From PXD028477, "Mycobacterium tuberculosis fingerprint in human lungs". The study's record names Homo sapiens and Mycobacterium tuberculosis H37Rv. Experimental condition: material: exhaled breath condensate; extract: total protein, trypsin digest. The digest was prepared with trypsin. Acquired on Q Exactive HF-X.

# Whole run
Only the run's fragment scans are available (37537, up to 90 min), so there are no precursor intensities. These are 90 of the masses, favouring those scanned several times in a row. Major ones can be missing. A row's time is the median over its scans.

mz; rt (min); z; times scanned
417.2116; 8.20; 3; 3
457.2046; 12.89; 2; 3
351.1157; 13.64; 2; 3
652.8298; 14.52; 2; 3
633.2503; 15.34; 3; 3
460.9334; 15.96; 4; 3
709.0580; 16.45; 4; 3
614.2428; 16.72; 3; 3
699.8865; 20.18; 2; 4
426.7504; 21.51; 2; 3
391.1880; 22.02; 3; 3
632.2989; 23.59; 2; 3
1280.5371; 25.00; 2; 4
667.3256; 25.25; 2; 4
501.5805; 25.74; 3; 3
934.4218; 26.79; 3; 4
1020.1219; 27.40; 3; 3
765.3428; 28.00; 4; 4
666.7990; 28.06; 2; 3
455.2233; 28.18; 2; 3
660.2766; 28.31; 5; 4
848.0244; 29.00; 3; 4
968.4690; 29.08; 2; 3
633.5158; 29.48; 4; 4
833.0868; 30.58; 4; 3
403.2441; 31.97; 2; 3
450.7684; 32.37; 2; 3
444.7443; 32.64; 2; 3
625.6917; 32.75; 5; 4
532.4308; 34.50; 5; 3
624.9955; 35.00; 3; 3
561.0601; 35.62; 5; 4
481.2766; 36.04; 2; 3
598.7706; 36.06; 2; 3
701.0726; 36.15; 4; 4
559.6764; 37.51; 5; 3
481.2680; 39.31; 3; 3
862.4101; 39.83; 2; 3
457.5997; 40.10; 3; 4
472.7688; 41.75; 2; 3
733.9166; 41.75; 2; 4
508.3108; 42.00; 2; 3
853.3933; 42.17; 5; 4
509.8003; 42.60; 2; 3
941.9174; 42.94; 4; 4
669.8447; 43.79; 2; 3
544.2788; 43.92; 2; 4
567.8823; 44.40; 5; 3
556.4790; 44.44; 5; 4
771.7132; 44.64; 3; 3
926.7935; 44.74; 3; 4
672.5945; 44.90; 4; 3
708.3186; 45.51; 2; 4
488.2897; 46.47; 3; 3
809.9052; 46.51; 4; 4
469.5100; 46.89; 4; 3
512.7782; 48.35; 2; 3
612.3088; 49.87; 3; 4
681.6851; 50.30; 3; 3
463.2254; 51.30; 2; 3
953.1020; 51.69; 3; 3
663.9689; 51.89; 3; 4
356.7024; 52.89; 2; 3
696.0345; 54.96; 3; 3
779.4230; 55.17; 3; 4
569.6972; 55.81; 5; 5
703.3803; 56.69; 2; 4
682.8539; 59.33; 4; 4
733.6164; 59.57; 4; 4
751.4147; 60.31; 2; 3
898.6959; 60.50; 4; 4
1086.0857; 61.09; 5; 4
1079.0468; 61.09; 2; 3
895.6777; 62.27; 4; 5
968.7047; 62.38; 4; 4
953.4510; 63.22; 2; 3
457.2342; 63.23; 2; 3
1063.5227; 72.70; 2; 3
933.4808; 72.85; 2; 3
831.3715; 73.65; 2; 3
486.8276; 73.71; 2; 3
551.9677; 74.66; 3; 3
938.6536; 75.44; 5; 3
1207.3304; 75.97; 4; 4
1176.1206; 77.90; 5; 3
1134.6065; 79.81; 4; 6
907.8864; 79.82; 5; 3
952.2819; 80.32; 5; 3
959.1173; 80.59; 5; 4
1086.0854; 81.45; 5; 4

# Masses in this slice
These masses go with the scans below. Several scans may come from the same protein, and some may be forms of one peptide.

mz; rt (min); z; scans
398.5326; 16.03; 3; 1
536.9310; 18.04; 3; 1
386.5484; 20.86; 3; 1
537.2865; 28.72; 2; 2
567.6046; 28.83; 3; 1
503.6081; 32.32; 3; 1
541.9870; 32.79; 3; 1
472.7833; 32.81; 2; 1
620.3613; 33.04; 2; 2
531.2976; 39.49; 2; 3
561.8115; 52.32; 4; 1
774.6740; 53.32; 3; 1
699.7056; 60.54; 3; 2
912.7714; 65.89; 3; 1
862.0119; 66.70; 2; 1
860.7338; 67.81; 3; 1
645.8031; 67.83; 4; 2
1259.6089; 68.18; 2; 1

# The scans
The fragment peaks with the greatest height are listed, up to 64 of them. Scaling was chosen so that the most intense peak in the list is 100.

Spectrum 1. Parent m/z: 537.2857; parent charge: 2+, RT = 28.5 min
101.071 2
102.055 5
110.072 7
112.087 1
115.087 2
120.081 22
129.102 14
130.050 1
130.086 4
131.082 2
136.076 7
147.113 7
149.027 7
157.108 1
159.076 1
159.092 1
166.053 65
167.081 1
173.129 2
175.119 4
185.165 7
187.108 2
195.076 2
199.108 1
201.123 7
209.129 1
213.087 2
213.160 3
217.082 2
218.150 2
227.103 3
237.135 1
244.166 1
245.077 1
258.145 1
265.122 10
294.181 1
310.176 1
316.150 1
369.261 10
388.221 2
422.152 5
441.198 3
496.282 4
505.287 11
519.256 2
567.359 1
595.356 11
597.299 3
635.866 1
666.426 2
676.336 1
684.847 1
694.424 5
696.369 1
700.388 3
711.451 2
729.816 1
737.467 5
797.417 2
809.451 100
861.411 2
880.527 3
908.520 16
Peak assignments: 809.451 b7 | 166.053 y1 | 908.520 b8 | 505.287 p-CH4SO++ | 595.356 b5 | 369.261 b3 | 265.122 y2 | 201.123 y2-CH4SO | 185.165 a2 | 694.424 b6 | 102.055 Imm-E | 441.198 PEVD internal | 880.527 a8 | 213.160 b2 | 227.103 PE internal | 666.426 a6 | 797.417 y7-CH4SO | 861.411 y7 | 112.087 Imm-R-NH3 | 199.108 PE-CO internal | 567.359 a5 | 316.150 y3-CH4SO
Sequence: LVRPEVDVM(ox) (prob. 99%)
From: Albumin (ALB, P02768)

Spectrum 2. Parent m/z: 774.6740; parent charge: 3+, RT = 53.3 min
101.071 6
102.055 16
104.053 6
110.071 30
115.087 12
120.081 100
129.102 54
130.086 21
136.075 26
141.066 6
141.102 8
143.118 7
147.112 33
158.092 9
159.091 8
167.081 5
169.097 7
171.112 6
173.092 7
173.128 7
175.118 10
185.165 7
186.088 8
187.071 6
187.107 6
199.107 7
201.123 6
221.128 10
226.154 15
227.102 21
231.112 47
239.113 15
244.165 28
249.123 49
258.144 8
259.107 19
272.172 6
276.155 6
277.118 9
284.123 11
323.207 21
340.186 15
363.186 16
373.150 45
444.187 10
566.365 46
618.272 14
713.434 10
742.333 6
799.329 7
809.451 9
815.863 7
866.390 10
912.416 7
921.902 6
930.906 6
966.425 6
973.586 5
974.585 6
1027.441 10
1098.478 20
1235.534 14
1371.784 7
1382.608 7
Peak assignments: 120.081 Imm-F | 129.102 y1-H2O | 249.123 a2 | 373.150 b3-H2O | 147.112 y1 | 110.071 Imm-H | 130.086 y1-NH3 | 1098.478 y9 | 259.107 b2-H2O | 102.055 a1 | 363.186 y3 | 618.272 y10++ | 1235.534 y10 | 1027.441 y8 | 444.187 b4-H2O | 866.390 y14++ | 158.092 NA-CO internal | 277.118 b2 | 258.144 y2-H2O | 186.088 NA internal | 173.128 LS-CO internal | 799.329 y6 | 173.092 y3-H2O++ | 815.863 y13++ | 1382.608 y11 | 912.416 y7 | 201.123 LS internal | 966.425 y16++ | 276.155 y2 | 921.902 y15-H2O++ | 930.906 y15++ | 187.071 AD internal | 742.333 y12++
Sequence: EFNAETFTFHADIC(cys)TLSEK (prob. 85%)
From: Albumin (ALB, P02768)

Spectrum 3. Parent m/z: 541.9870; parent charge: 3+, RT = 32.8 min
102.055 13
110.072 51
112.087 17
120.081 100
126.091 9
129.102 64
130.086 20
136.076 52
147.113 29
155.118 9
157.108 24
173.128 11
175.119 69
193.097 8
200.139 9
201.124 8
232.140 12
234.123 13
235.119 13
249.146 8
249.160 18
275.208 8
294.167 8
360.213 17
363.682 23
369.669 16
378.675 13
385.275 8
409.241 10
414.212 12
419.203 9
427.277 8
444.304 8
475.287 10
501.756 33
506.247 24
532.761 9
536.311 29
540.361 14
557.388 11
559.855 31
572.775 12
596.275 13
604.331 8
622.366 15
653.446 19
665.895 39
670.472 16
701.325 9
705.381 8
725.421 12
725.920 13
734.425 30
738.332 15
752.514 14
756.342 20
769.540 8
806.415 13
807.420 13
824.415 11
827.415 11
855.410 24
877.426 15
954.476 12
Peak assignments: -
Sequence: unknown

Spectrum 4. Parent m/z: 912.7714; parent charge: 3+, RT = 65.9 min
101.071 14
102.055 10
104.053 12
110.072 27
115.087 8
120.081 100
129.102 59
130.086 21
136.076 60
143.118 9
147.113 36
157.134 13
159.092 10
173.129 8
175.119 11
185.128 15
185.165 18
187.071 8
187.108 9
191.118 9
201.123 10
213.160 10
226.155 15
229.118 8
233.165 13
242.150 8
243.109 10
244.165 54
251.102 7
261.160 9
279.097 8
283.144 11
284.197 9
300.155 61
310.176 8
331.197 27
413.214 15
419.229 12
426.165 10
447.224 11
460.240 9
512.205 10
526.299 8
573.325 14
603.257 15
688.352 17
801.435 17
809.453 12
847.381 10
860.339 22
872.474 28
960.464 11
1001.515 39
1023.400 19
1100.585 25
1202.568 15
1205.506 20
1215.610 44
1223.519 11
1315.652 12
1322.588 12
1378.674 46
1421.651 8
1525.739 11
Peak assignments: 136.076 Imm-Y | 129.102 y1-H2O | 147.113 y1 | 110.072 Imm-H | 860.339 b7 | 130.086 y1-NH3 | 1205.506 b10-H2O | 1023.400 b8 | 603.257 b10-H2O++ | 413.214 y3 | 1202.568 y9 | 101.071 Imm-Q | 1315.652 y10 | 1322.588 b11 | 104.053 Imm-M | 960.464 y7 | 1223.519 b10 | 847.381 y6 | 102.055 Imm-E | 512.205 b8++ | 526.299 y4 | 1421.651 b12
Sequence: RMPC(cam)AEDYLSVVLNQLC(cys)VLHEK (prob. 85%)
From: Albumin (ALB, P02768)

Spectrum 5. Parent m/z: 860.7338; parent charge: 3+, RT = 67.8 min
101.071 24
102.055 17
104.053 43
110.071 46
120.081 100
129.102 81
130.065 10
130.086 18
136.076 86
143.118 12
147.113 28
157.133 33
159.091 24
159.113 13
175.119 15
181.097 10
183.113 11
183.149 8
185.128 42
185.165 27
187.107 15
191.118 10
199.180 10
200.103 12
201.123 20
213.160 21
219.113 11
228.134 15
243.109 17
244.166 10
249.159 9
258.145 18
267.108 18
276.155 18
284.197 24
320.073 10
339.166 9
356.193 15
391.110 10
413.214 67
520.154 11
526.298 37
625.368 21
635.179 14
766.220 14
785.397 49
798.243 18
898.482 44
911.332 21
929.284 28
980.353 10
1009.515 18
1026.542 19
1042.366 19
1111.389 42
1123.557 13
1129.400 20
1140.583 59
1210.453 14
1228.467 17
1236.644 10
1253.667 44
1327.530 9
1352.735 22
Compared with scan 4, the neutral mass is about 156.11 Da lighter. Shared peaks include scan 4's y1, y3 and y4.
Peak assignments: 136.076 Imm-Y | 129.102 y1-H2O | 413.214 y3 | 1140.583 y9 | 785.397 y6 | 110.071 Imm-H | 898.482 y7 | 1253.667 y10 | 104.053 Imm-M | 1111.389 b9-H2O | 526.298 y4 | 929.284 b7 | 147.113 y1 | 185.165 VL-CO internal | 101.071 Imm-Q | 1352.735 y11 | 213.160 VL internal | 625.368 y5 | 1129.400 b9 | 201.123 LS internal | 1042.366 b8 | 1026.542 y8 | 798.243 PC(cys)AEDY internal | 130.086 y1-NH3 | 258.145 y2-H2O | 267.108 HE internal | 1009.515 y8-NH3 | 276.155 y2 | 102.055 Imm-E | 243.109 NQ internal | 1228.467 b10 | 228.134 LN internal | 187.107 SV internal | 356.193 LNQ internal | 1210.453 b10-H2O | 766.220 b6 | 635.179 PC(cys)AED internal | 159.113 SV-CO internal | 1123.557 y9-NH3 | 183.113 LS-H2O internal | 520.154 PC(cys)AE internal | 320.073 PC(cys) internal | 1236.644 y10-NH3 | 391.110 PC(cys)A internal | 1327.530 b11
Sequence: MPC(cys)AEDYLSVVLNQLC(cam)VLHEK (prob. 80%)
From: Albumin (ALB, P02768), if the peptide is right

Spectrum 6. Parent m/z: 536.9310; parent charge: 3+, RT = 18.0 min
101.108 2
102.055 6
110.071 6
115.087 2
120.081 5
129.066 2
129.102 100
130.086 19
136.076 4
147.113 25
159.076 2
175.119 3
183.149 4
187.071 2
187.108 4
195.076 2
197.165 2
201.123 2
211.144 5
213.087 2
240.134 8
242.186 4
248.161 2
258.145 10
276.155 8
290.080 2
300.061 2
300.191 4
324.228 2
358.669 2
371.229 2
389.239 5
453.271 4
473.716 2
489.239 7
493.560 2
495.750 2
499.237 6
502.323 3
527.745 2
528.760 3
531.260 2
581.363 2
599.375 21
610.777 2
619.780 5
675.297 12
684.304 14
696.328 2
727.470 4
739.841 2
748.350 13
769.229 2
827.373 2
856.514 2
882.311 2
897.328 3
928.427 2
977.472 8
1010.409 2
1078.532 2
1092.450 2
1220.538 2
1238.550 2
Peak assignments: 129.102 y1-H2O | 147.113 y1 | 599.375 y5 | 130.086 y1-NH3 | 684.304 y10++ | 748.350 y11++ | 675.297 y10-H2O++ | 258.145 y2-H2O | 276.155 y2 | 102.055 Imm-E | 499.237 y11+++ | 211.144 PL internal | 619.780 y9++ | 389.239 y3 | 183.149 PL-CO internal | 300.191 y5++ | 242.186 b2 | 453.271 PLLE internal | 727.470 y6 | 502.323 y4 | 856.514 y7 | 581.363 y5-H2O | 371.229 b3 | 610.777 b9++ | 324.228 PLL internal | 882.311 b6 | 739.841 y11-NH3++ | 1010.409 b7 | 531.260 p-NH3+++ | 101.108 Imm-K | 1220.538 b9 | 1238.550 y9 | 290.080 C(cam)E internal
Sequence: LKEC(cys)C(cam)EKPLLEK (prob. 90%)
From: Albumin (ALB, P02768)

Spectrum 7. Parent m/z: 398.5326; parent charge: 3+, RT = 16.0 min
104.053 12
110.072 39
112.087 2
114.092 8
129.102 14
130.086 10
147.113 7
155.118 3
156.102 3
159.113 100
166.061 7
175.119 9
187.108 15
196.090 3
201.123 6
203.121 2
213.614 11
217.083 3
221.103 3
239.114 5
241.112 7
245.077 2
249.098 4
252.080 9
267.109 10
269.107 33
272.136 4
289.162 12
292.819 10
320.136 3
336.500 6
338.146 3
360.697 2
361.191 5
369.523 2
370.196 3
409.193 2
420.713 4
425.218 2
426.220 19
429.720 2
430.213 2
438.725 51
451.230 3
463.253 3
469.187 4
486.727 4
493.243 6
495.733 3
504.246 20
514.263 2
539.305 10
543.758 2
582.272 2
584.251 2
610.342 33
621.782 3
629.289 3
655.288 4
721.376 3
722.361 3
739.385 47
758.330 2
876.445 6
Peak assignments: 159.113 a2 | 438.725 y7++ | 739.385 y6 | 110.072 Imm-H | 610.342 y5 | 269.107 MH internal | 504.246 y8++ | 426.220 y3 | 187.108 b2 | 289.162 y2 | 104.053 Imm-M | 213.614 y3++ | 292.819 y7+++ | 539.305 y4 | 267.109 HE internal | 175.119 y1 | 241.112 MH-CO internal | 336.500 y8+++ | 876.445 y7 | 239.114 HE-CO internal | 361.191 y6-H2O++ | 469.187 MHEA internal | 249.098 HE-H2O internal | 655.288 b6 | 272.136 y2-NH3 | 370.196 y6++ | 721.376 y6-H2O | 338.146 HEA internal | 451.230 HEAL internal | 722.361 y6-NH3 | 320.136 HEA-H2O internal | 495.733 y8-NH3++ | 409.193 y3-NH3 | 430.213 y7-NH3++ | 429.720 y7-H2O++ | 369.523 y9+++ | 584.251 b5 | 112.087 Imm-R-NH3
Sequence: SVMHEALHNR (prob. 99%)
From: Immunoglobulin heavy constant gamma 3 (IGHG3, P01860)

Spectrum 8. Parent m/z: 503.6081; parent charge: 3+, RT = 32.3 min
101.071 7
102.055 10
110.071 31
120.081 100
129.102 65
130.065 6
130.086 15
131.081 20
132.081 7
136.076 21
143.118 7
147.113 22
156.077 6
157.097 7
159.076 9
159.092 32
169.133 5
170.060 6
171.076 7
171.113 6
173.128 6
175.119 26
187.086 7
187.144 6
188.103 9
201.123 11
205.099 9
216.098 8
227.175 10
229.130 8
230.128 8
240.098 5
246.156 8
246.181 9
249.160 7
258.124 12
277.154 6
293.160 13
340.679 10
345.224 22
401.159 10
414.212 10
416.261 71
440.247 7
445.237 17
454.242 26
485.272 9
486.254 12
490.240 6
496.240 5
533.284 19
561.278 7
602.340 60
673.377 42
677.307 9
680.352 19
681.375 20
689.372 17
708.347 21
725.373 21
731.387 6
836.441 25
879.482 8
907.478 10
Peak assignments: 120.081 Imm-F | 416.261 y4 | 602.340 y5 | 673.377 y6 | 159.092 Imm-W | 454.242 b8++ | 175.119 y1 | 836.441 b7 | 345.224 y3 | 708.347 b6 | 681.375 y12++ | 533.284 a5 | 680.352 a6 | 445.237 b8-H2O++ | 293.160 y5-NH3++ | 258.124 AW internal | 907.478 b8 | 102.055 Imm-E | 414.212 GERA internal | 205.099 b2 | 879.482 a8 | 230.128 AW-CO internal | 246.156 y2 | 229.130 y2-NH3 | 187.086 b2-H2O | 143.118 AV-CO internal | 561.278 b5 | 171.113 AV internal | 490.240 b4
Sequence: FGERAFKAWAVAR (prob. 99%)
From: Albumin (ALB, P02768)

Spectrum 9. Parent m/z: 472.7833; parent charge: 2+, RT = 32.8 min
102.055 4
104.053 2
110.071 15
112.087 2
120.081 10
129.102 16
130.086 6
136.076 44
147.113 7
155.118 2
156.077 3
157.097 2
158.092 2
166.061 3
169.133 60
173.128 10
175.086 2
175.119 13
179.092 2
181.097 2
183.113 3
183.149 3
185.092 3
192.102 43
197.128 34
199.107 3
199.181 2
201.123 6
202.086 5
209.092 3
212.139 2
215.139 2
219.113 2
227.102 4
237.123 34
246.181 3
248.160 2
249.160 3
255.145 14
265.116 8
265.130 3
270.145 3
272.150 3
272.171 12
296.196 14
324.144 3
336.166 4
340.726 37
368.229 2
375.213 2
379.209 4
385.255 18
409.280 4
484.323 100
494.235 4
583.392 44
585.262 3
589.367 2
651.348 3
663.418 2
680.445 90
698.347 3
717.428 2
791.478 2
Peak assignments: 484.323 y4 | 680.445 y6 | 169.133 PV-CO internal | 136.076 Imm-Y | 583.392 y5 | 340.726 y6++ | 237.123 a2 | 197.128 PV internal | 385.255 y3 | 296.196 PVV internal | 255.145 y2-NH3 | 175.119 y1 | 272.171 y2 | 265.116 b2 | 409.280 PVVL internal | 199.107 TP internal | 368.229 y3-NH3 | 158.092 y1-NH3 | 181.097 TP-H2O internal | 663.418 y6-NH3 | 112.087 Imm-R-NH3
Sequence: YTPVVLPR (prob. 99%)
From: Angiotensinogen (AGT, P01019)

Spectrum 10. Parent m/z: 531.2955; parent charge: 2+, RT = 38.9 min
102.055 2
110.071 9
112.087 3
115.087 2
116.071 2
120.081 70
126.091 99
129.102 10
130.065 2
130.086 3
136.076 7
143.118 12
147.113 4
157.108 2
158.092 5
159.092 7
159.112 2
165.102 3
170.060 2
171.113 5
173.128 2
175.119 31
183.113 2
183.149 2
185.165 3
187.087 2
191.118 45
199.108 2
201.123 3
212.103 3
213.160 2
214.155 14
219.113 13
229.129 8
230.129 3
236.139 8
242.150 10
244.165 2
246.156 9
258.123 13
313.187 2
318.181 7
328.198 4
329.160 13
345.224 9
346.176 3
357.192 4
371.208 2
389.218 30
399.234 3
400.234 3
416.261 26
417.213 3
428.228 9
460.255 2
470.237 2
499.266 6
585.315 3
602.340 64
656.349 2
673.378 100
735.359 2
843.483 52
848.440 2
Against scan 8, the neutral mass is about 447.23 Da lighter. Recurring here: that scan's y1, y2, y3, y4, y5 and y6. Moved by the same mass: that scan's b7 to 389.218 (b3 here), b8 to 460.255 (b4 here).
Peak assignments: 673.378 y6 | 126.091 Imm-K(ac)-NH3 | 120.081 Imm-F | 602.340 y5 | 843.483 y7 | 191.118 a2 | 175.119 y1 | 389.218 b3 | 416.261 y4 | 214.155 K(ac)A-CO internal | 329.160 AWA internal | 258.123 AW internal | 219.113 b2 | 143.118 Imm-K(ac) | 242.150 K(ac)A internal | 246.156 y2 | 345.224 y3 | 428.228 K(ac)AW internal | 229.129 y2-NH3 | 159.092 Imm-W | 318.181 FK(ac) internal | 499.266 K(ac)AWA internal | 158.092 y1-NH3 | 171.113 AV internal | 328.198 y3-NH3 | 357.192 WAV internal | 585.315 y5-NH3 | 399.234 y4-NH3 | 112.087 Imm-R-NH3 | 230.129 AW-CO internal | 371.208 b3-H2O | 460.255 b4 | 656.349 y6-NH3 | 157.108 y1-H2O
Sequence: AFK(ac)AWAVAR (prob. 90%)
From: Albumin (ALB, P02768)

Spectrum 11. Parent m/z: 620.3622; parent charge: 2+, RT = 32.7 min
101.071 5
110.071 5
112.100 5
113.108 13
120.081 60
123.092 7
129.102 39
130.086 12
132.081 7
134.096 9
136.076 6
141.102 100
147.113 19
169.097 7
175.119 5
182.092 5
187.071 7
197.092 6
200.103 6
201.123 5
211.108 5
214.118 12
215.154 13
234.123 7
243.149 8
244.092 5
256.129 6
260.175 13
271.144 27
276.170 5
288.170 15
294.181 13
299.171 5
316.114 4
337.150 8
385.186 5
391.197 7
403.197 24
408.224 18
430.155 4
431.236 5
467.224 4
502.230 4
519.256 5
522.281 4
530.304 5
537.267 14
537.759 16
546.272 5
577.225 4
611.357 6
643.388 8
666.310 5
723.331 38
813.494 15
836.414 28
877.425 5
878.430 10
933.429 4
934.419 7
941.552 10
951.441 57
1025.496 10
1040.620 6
Peak assignments: 813.494 y8 | 941.552 y9 | 643.388 y6 | 1040.620 y10 | 611.357 p-H2O++ | 200.103 b2 | 431.236 y4 | 530.304 y5 | 101.071 a1 | 299.171 b3 | 175.119 y1 | 182.092 b2-H2O | 467.224 b5-NH3
Sequence: QAVQGLLVAQGR (prob. 90%)
From: Angiotensinogen (AGT, P01019)

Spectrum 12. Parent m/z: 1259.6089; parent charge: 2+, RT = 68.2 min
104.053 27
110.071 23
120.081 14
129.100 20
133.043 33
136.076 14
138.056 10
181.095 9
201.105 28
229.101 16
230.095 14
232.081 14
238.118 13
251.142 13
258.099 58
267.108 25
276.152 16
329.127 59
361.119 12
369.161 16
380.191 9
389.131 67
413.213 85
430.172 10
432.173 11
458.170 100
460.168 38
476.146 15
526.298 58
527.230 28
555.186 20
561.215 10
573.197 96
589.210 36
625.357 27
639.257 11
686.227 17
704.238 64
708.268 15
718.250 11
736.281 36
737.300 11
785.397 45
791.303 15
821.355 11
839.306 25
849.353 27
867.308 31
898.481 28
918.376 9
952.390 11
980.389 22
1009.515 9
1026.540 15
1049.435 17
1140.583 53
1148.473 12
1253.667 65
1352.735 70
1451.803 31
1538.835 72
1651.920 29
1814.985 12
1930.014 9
Peak assignments: 458.170 PC(cam)AE internal | 573.197 PC(cam)AED internal | 413.213 y3 | 1538.835 y13 | 1352.735 y11 | 389.131 b3 | 1253.667 y10 | 704.238 b6 | 329.127 PC(cam)A internal | 526.298 y4 | 1140.583 y9 | 785.397 y6 | 460.168 b4 | 589.210 b5 | 133.043 Imm-C(cam) | 867.308 b7 | 1451.803 y12 | 1651.920 y14 | 898.481 y7 | 201.105 a2 | 104.053 Imm-M | 267.108 HE internal | 839.306 a7 | 110.071 Imm-H | 980.389 b8 | 686.227 b6-H2O | 229.101 b2 | 276.152 y2 | 1026.540 y8 | 476.146 C(cam)AED internal | 136.076 Imm-Y | 1148.473 b10-H2O | 361.119 C(cam)AE internal | 1814.985 y15 | 432.173 a4 | 952.390 a8 | 561.215 a5 | 380.191 LHE internal | 1009.515 y8-NH3 | 1930.014 y16
Sequence: MPC(cam)AEDYLSVVLNQLC(cam)VLHEK (prob. 99%)
From: Albumin (ALB, P02768)

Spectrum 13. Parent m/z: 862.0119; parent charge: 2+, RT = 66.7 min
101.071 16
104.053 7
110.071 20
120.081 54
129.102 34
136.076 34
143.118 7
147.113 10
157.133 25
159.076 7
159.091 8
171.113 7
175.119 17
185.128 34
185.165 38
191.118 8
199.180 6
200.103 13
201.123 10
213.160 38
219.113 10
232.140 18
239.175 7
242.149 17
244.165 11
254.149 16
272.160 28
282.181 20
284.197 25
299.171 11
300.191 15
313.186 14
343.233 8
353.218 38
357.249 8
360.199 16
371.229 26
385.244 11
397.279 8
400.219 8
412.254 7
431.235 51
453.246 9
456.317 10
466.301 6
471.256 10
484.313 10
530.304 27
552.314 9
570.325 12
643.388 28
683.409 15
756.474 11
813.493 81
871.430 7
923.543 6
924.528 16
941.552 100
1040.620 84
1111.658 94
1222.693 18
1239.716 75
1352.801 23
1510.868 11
Compared with scan 11, the neutral mass is about 483.30 Da heavier. Shared peaks include that scan's y1, y4, y5, y6, y8, y9 and y10. Shifted by that mass: scan 11's b2 to 683.409 (b7 here).
Peak assignments: 941.552 y9 | 1111.658 y11 | 1040.620 y10 | 813.493 y8 | 1239.716 y12 | 431.235 y4 | 213.160 b2 | 185.165 a2 | 353.218 b4-H2O | 185.128 AL internal | 643.388 y6 | 272.160 LSA internal | 530.304 y5 | 371.229 b4 | 157.133 AL-CO internal | 284.197 GLL internal | 1352.801 y13 | 282.181 b3-H2O | 232.140 y2 | 1222.693 y12-NH3 | 175.119 y1 | 242.149 LQ internal | 101.071 Imm-Q | 254.149 LSA-H2O internal | 360.199 y3 | 924.528 y9-NH3 | 683.409 b7 | 300.191 b3 | 313.186 ALQ internal | 200.103 QA internal | 1510.868 y15 | 756.474 y7 | 385.244 LSAL internal | 299.171 QAV internal | 201.123 LS internal | 484.313 b5 | 456.317 a5 | 397.279 LLVA internal | 400.219 SALQ internal | 343.233 a4 | 171.113 AV internal | 412.254 LQAV internal | 143.118 AV-CO internal | 159.076 SA internal | 466.301 b5-H2O
Sequence: VLSALQAVQGLLVAQGR (prob. 99%)
From: Angiotensinogen (AGT, P01019)

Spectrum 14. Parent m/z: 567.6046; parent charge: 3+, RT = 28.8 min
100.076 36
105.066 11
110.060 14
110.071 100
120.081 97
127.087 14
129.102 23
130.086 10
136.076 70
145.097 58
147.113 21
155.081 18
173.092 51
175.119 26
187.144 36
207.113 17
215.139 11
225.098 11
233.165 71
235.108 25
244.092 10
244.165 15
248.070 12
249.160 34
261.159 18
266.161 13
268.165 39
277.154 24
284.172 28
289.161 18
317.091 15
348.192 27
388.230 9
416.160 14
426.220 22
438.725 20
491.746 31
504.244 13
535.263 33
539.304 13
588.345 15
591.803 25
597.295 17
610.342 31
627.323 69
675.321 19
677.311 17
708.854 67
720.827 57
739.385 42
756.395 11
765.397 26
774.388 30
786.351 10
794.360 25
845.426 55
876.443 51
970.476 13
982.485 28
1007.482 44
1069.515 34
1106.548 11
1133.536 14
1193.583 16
Compared with scan 7, the neutral mass is about 507.22 Da heavier. The peaks in common include that scan's y2, y3, y4, y5, y6, y7, y7++ and y8++.
Peak assignments: 110.071 Imm-H | 120.081 Imm-F | 233.165 a2 | 720.827 y12++ | 876.443 y7 | 1007.482 y8 | 739.385 y6 | 610.342 y5 | 348.192 b3 | 175.119 y1 | 794.360 y13++ | 426.220 y3 | 438.725 y7++ | 289.161 y2 | 261.159 b2 | 597.295 y10++ | 677.311 y11++ | 1193.583 y10 | 539.304 y4 | 504.244 y8++ | 1106.548 y9
Sequence: IFSC(cam)SVMHEALHNR (prob. 99%)
From: Immunoglobulin heavy constant gamma 3 (IGHG3, P01860)

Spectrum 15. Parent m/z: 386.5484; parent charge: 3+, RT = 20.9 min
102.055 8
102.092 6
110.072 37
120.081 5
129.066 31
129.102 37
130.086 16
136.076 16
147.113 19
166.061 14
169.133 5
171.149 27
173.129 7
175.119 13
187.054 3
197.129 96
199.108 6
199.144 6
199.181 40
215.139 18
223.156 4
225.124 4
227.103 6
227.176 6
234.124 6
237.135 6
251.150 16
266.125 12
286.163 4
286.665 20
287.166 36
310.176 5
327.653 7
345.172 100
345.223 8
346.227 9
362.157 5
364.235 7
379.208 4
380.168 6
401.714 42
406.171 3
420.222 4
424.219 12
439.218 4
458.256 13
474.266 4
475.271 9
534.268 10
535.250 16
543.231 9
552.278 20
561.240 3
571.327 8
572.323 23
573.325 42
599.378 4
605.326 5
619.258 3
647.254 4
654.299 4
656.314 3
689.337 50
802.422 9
Peak assignments: 345.172 y5++ | 689.337 y5 | 401.714 y6++ | 129.102 y1-H2O | 110.072 Imm-H | 552.278 y4 | 147.113 y1 | 215.139 a2 | 130.086 y1-NH3 | 136.076 Imm-Y | 535.250 y4-NH3 | 458.256 y7++ | 424.219 y3 | 534.268 y4-H2O | 802.422 y6 | 543.231 HQNY internal | 102.055 a1 | 364.235 IIH internal | 380.168 HQN internal | 310.176 y2 | 225.124 b2-H2O | 379.208 IHQ internal | 406.171 QNY internal
Sequence: EIIIHQNYK (prob. 99%)
From: Plasma kallikrein (KLKB1, P03952)

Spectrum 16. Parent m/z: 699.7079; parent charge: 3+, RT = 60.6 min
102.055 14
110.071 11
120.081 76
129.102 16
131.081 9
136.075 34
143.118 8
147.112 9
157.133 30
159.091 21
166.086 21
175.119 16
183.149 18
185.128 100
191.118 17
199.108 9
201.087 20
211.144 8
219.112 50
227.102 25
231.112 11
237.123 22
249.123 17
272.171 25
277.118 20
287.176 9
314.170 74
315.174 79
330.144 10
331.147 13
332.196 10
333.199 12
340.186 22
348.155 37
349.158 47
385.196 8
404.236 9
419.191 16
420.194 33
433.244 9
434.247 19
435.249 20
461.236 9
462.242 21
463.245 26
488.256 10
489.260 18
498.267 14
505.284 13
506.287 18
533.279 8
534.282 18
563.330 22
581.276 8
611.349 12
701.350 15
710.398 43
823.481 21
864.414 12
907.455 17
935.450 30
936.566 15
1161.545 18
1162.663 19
Peak assignments: 120.081 Imm-F | 710.398 y5 | 136.075 Imm-Y | 935.450 b7 | 340.186 PEL internal | 563.330 y4 | 823.481 y6 | 1162.663 y9 | 1161.545 b9 | 907.455 a7 | 175.119 y1 | 701.350 b5 | 936.566 y7 | 102.055 Imm-E | 864.414 b6 | 110.071 Imm-H | 581.276 b9++ | 143.118 Imm-K(ac)
Sequence: RHPYFYAPELLFFAK(ac)R (prob. 90%)
From: Albumin (ALB, P02768)

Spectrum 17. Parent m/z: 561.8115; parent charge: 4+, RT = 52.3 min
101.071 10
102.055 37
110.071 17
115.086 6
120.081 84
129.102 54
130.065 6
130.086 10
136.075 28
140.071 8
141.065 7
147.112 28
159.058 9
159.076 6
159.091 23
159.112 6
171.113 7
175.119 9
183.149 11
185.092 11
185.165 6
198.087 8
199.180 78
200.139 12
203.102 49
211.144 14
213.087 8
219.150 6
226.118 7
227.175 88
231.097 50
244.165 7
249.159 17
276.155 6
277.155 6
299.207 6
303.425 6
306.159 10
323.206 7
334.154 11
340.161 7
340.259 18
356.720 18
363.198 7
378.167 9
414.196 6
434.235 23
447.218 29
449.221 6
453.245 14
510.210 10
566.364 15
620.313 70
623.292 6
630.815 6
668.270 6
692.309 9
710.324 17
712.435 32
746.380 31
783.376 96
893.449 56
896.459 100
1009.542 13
Peak assignments: 120.081 Imm-F | 129.102 y1-H2O | 102.055 Imm-E | 712.435 y6 | 147.112 y1 | 356.720 y6++ | 200.139 b2 | 130.086 y1-NH3 | 101.071 Imm-Q | 244.165 y4++ | 299.207 b3
Sequence: AKVFDEFKPLVEEPQNLIK (prob. 70%)
From: Albumin (ALB, P02768), if the peptide is right

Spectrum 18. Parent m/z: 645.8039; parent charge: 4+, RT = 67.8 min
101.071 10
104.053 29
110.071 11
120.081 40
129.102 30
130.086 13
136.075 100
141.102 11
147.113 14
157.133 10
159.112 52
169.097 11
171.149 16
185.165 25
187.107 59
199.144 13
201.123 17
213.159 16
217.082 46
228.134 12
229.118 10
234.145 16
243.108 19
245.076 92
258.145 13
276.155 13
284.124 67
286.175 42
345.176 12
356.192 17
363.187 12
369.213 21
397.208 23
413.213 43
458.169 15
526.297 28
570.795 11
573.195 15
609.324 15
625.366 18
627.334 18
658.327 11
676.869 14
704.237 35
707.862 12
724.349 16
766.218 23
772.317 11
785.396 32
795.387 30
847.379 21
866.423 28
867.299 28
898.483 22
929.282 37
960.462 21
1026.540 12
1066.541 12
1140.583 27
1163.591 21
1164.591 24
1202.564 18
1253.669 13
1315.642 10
Against scan 12, this peptide measures about 61.98 Da heavier. Recurring here: that scan's b6, b7, y2, y3 and y4. Shifted by that mass: scan 12's y6 to 847.379, y7 to 960.462, y9 to 1202.564, y10 to 1315.642.
Peak assignments: 136.075 Imm-Y | 413.213 y3 | 286.175 SVV internal | 704.237 b6 | 129.102 y1-H2O | 104.053 Imm-M | 867.299 b7 | 526.297 y4 | 847.379 y6 | 960.462 y7 | 625.366 y5 | 1202.564 y9 | 356.192 LNQ internal | 573.195 PC(cam)AED internal | 458.169 PC(cam)AE internal | 147.113 y1 | 258.145 y2-H2O | 276.155 y2 | 130.086 y1-NH3 | 707.862 y11++ | 110.071 Imm-H | 658.327 y10++ | 101.071 Imm-Q | 1315.642 y10
Sequence: MPC(cam)AEDYLSVVLNQLC(cys)VLHEK (prob. 90%)
From: Albumin (ALB, P02768)

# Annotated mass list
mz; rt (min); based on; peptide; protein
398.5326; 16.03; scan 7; SVMHEALHNR; IGHG3
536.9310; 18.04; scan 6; LKEC(cys)C(cam)EKPLLEK; ALB
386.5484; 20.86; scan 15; EIIIHQNYK; KLKB1
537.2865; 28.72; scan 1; LVRPEVDVM(ox); ALB
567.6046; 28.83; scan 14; IFSC(cam)SVMHEALHNR; IGHG3
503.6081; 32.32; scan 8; FGERAFKAWAVAR; ALB
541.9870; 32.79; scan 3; no label; -
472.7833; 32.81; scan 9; YTPVVLPR; AGT
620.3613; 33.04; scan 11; QAVQGLLVAQGR; AGT
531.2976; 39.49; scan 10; AFK(ac)AWAVAR; ALB
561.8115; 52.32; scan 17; AKVFDEFKPLVEEPQNLIK (uncertain); ALB, if the peptide is right
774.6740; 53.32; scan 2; EFNAETFTFHADIC(cys)TLSEK; ALB
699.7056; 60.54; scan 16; RHPYFYAPELLFFAK(ac)R; ALB
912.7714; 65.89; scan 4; RMPC(cam)AEDYLSVVLNQLC(cys)VLHEK; ALB
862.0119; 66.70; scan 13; VLSALQAVQGLLVAQGR; AGT
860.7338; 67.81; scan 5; MPC(cys)AEDYLSVVLNQLC(cam)VLHEK (uncertain); ALB, if the peptide is right
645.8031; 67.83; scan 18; MPC(cam)AEDYLSVVLNQLC(cys)VLHEK; ALB
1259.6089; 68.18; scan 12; MPC(cam)AEDYLSVVLNQLC(cam)VLHEK; ALB

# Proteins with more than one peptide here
- Scans 1, 2, 4, 6, 8, 10, 12, 16 and 18: 8 peptides of Albumin (ALB, P02768). These scans cover residues 139-147, 169-184, 230-242, 299-310, 469-490 and 525-543 of its 609 residues. Scans 5 and 17 may belong here too.
- Scans 7 and 14: 2 peptides of Immunoglobulin heavy constant gamma 3 (IGHG3, P01860). These scans cover residues 352-365 of its 446 residues.
- Scans 9, 11 and 13: 3 peptides of Angiotensinogen (AGT, P01019). These scans cover residues 171-187 and 221-228 of its 476 residues.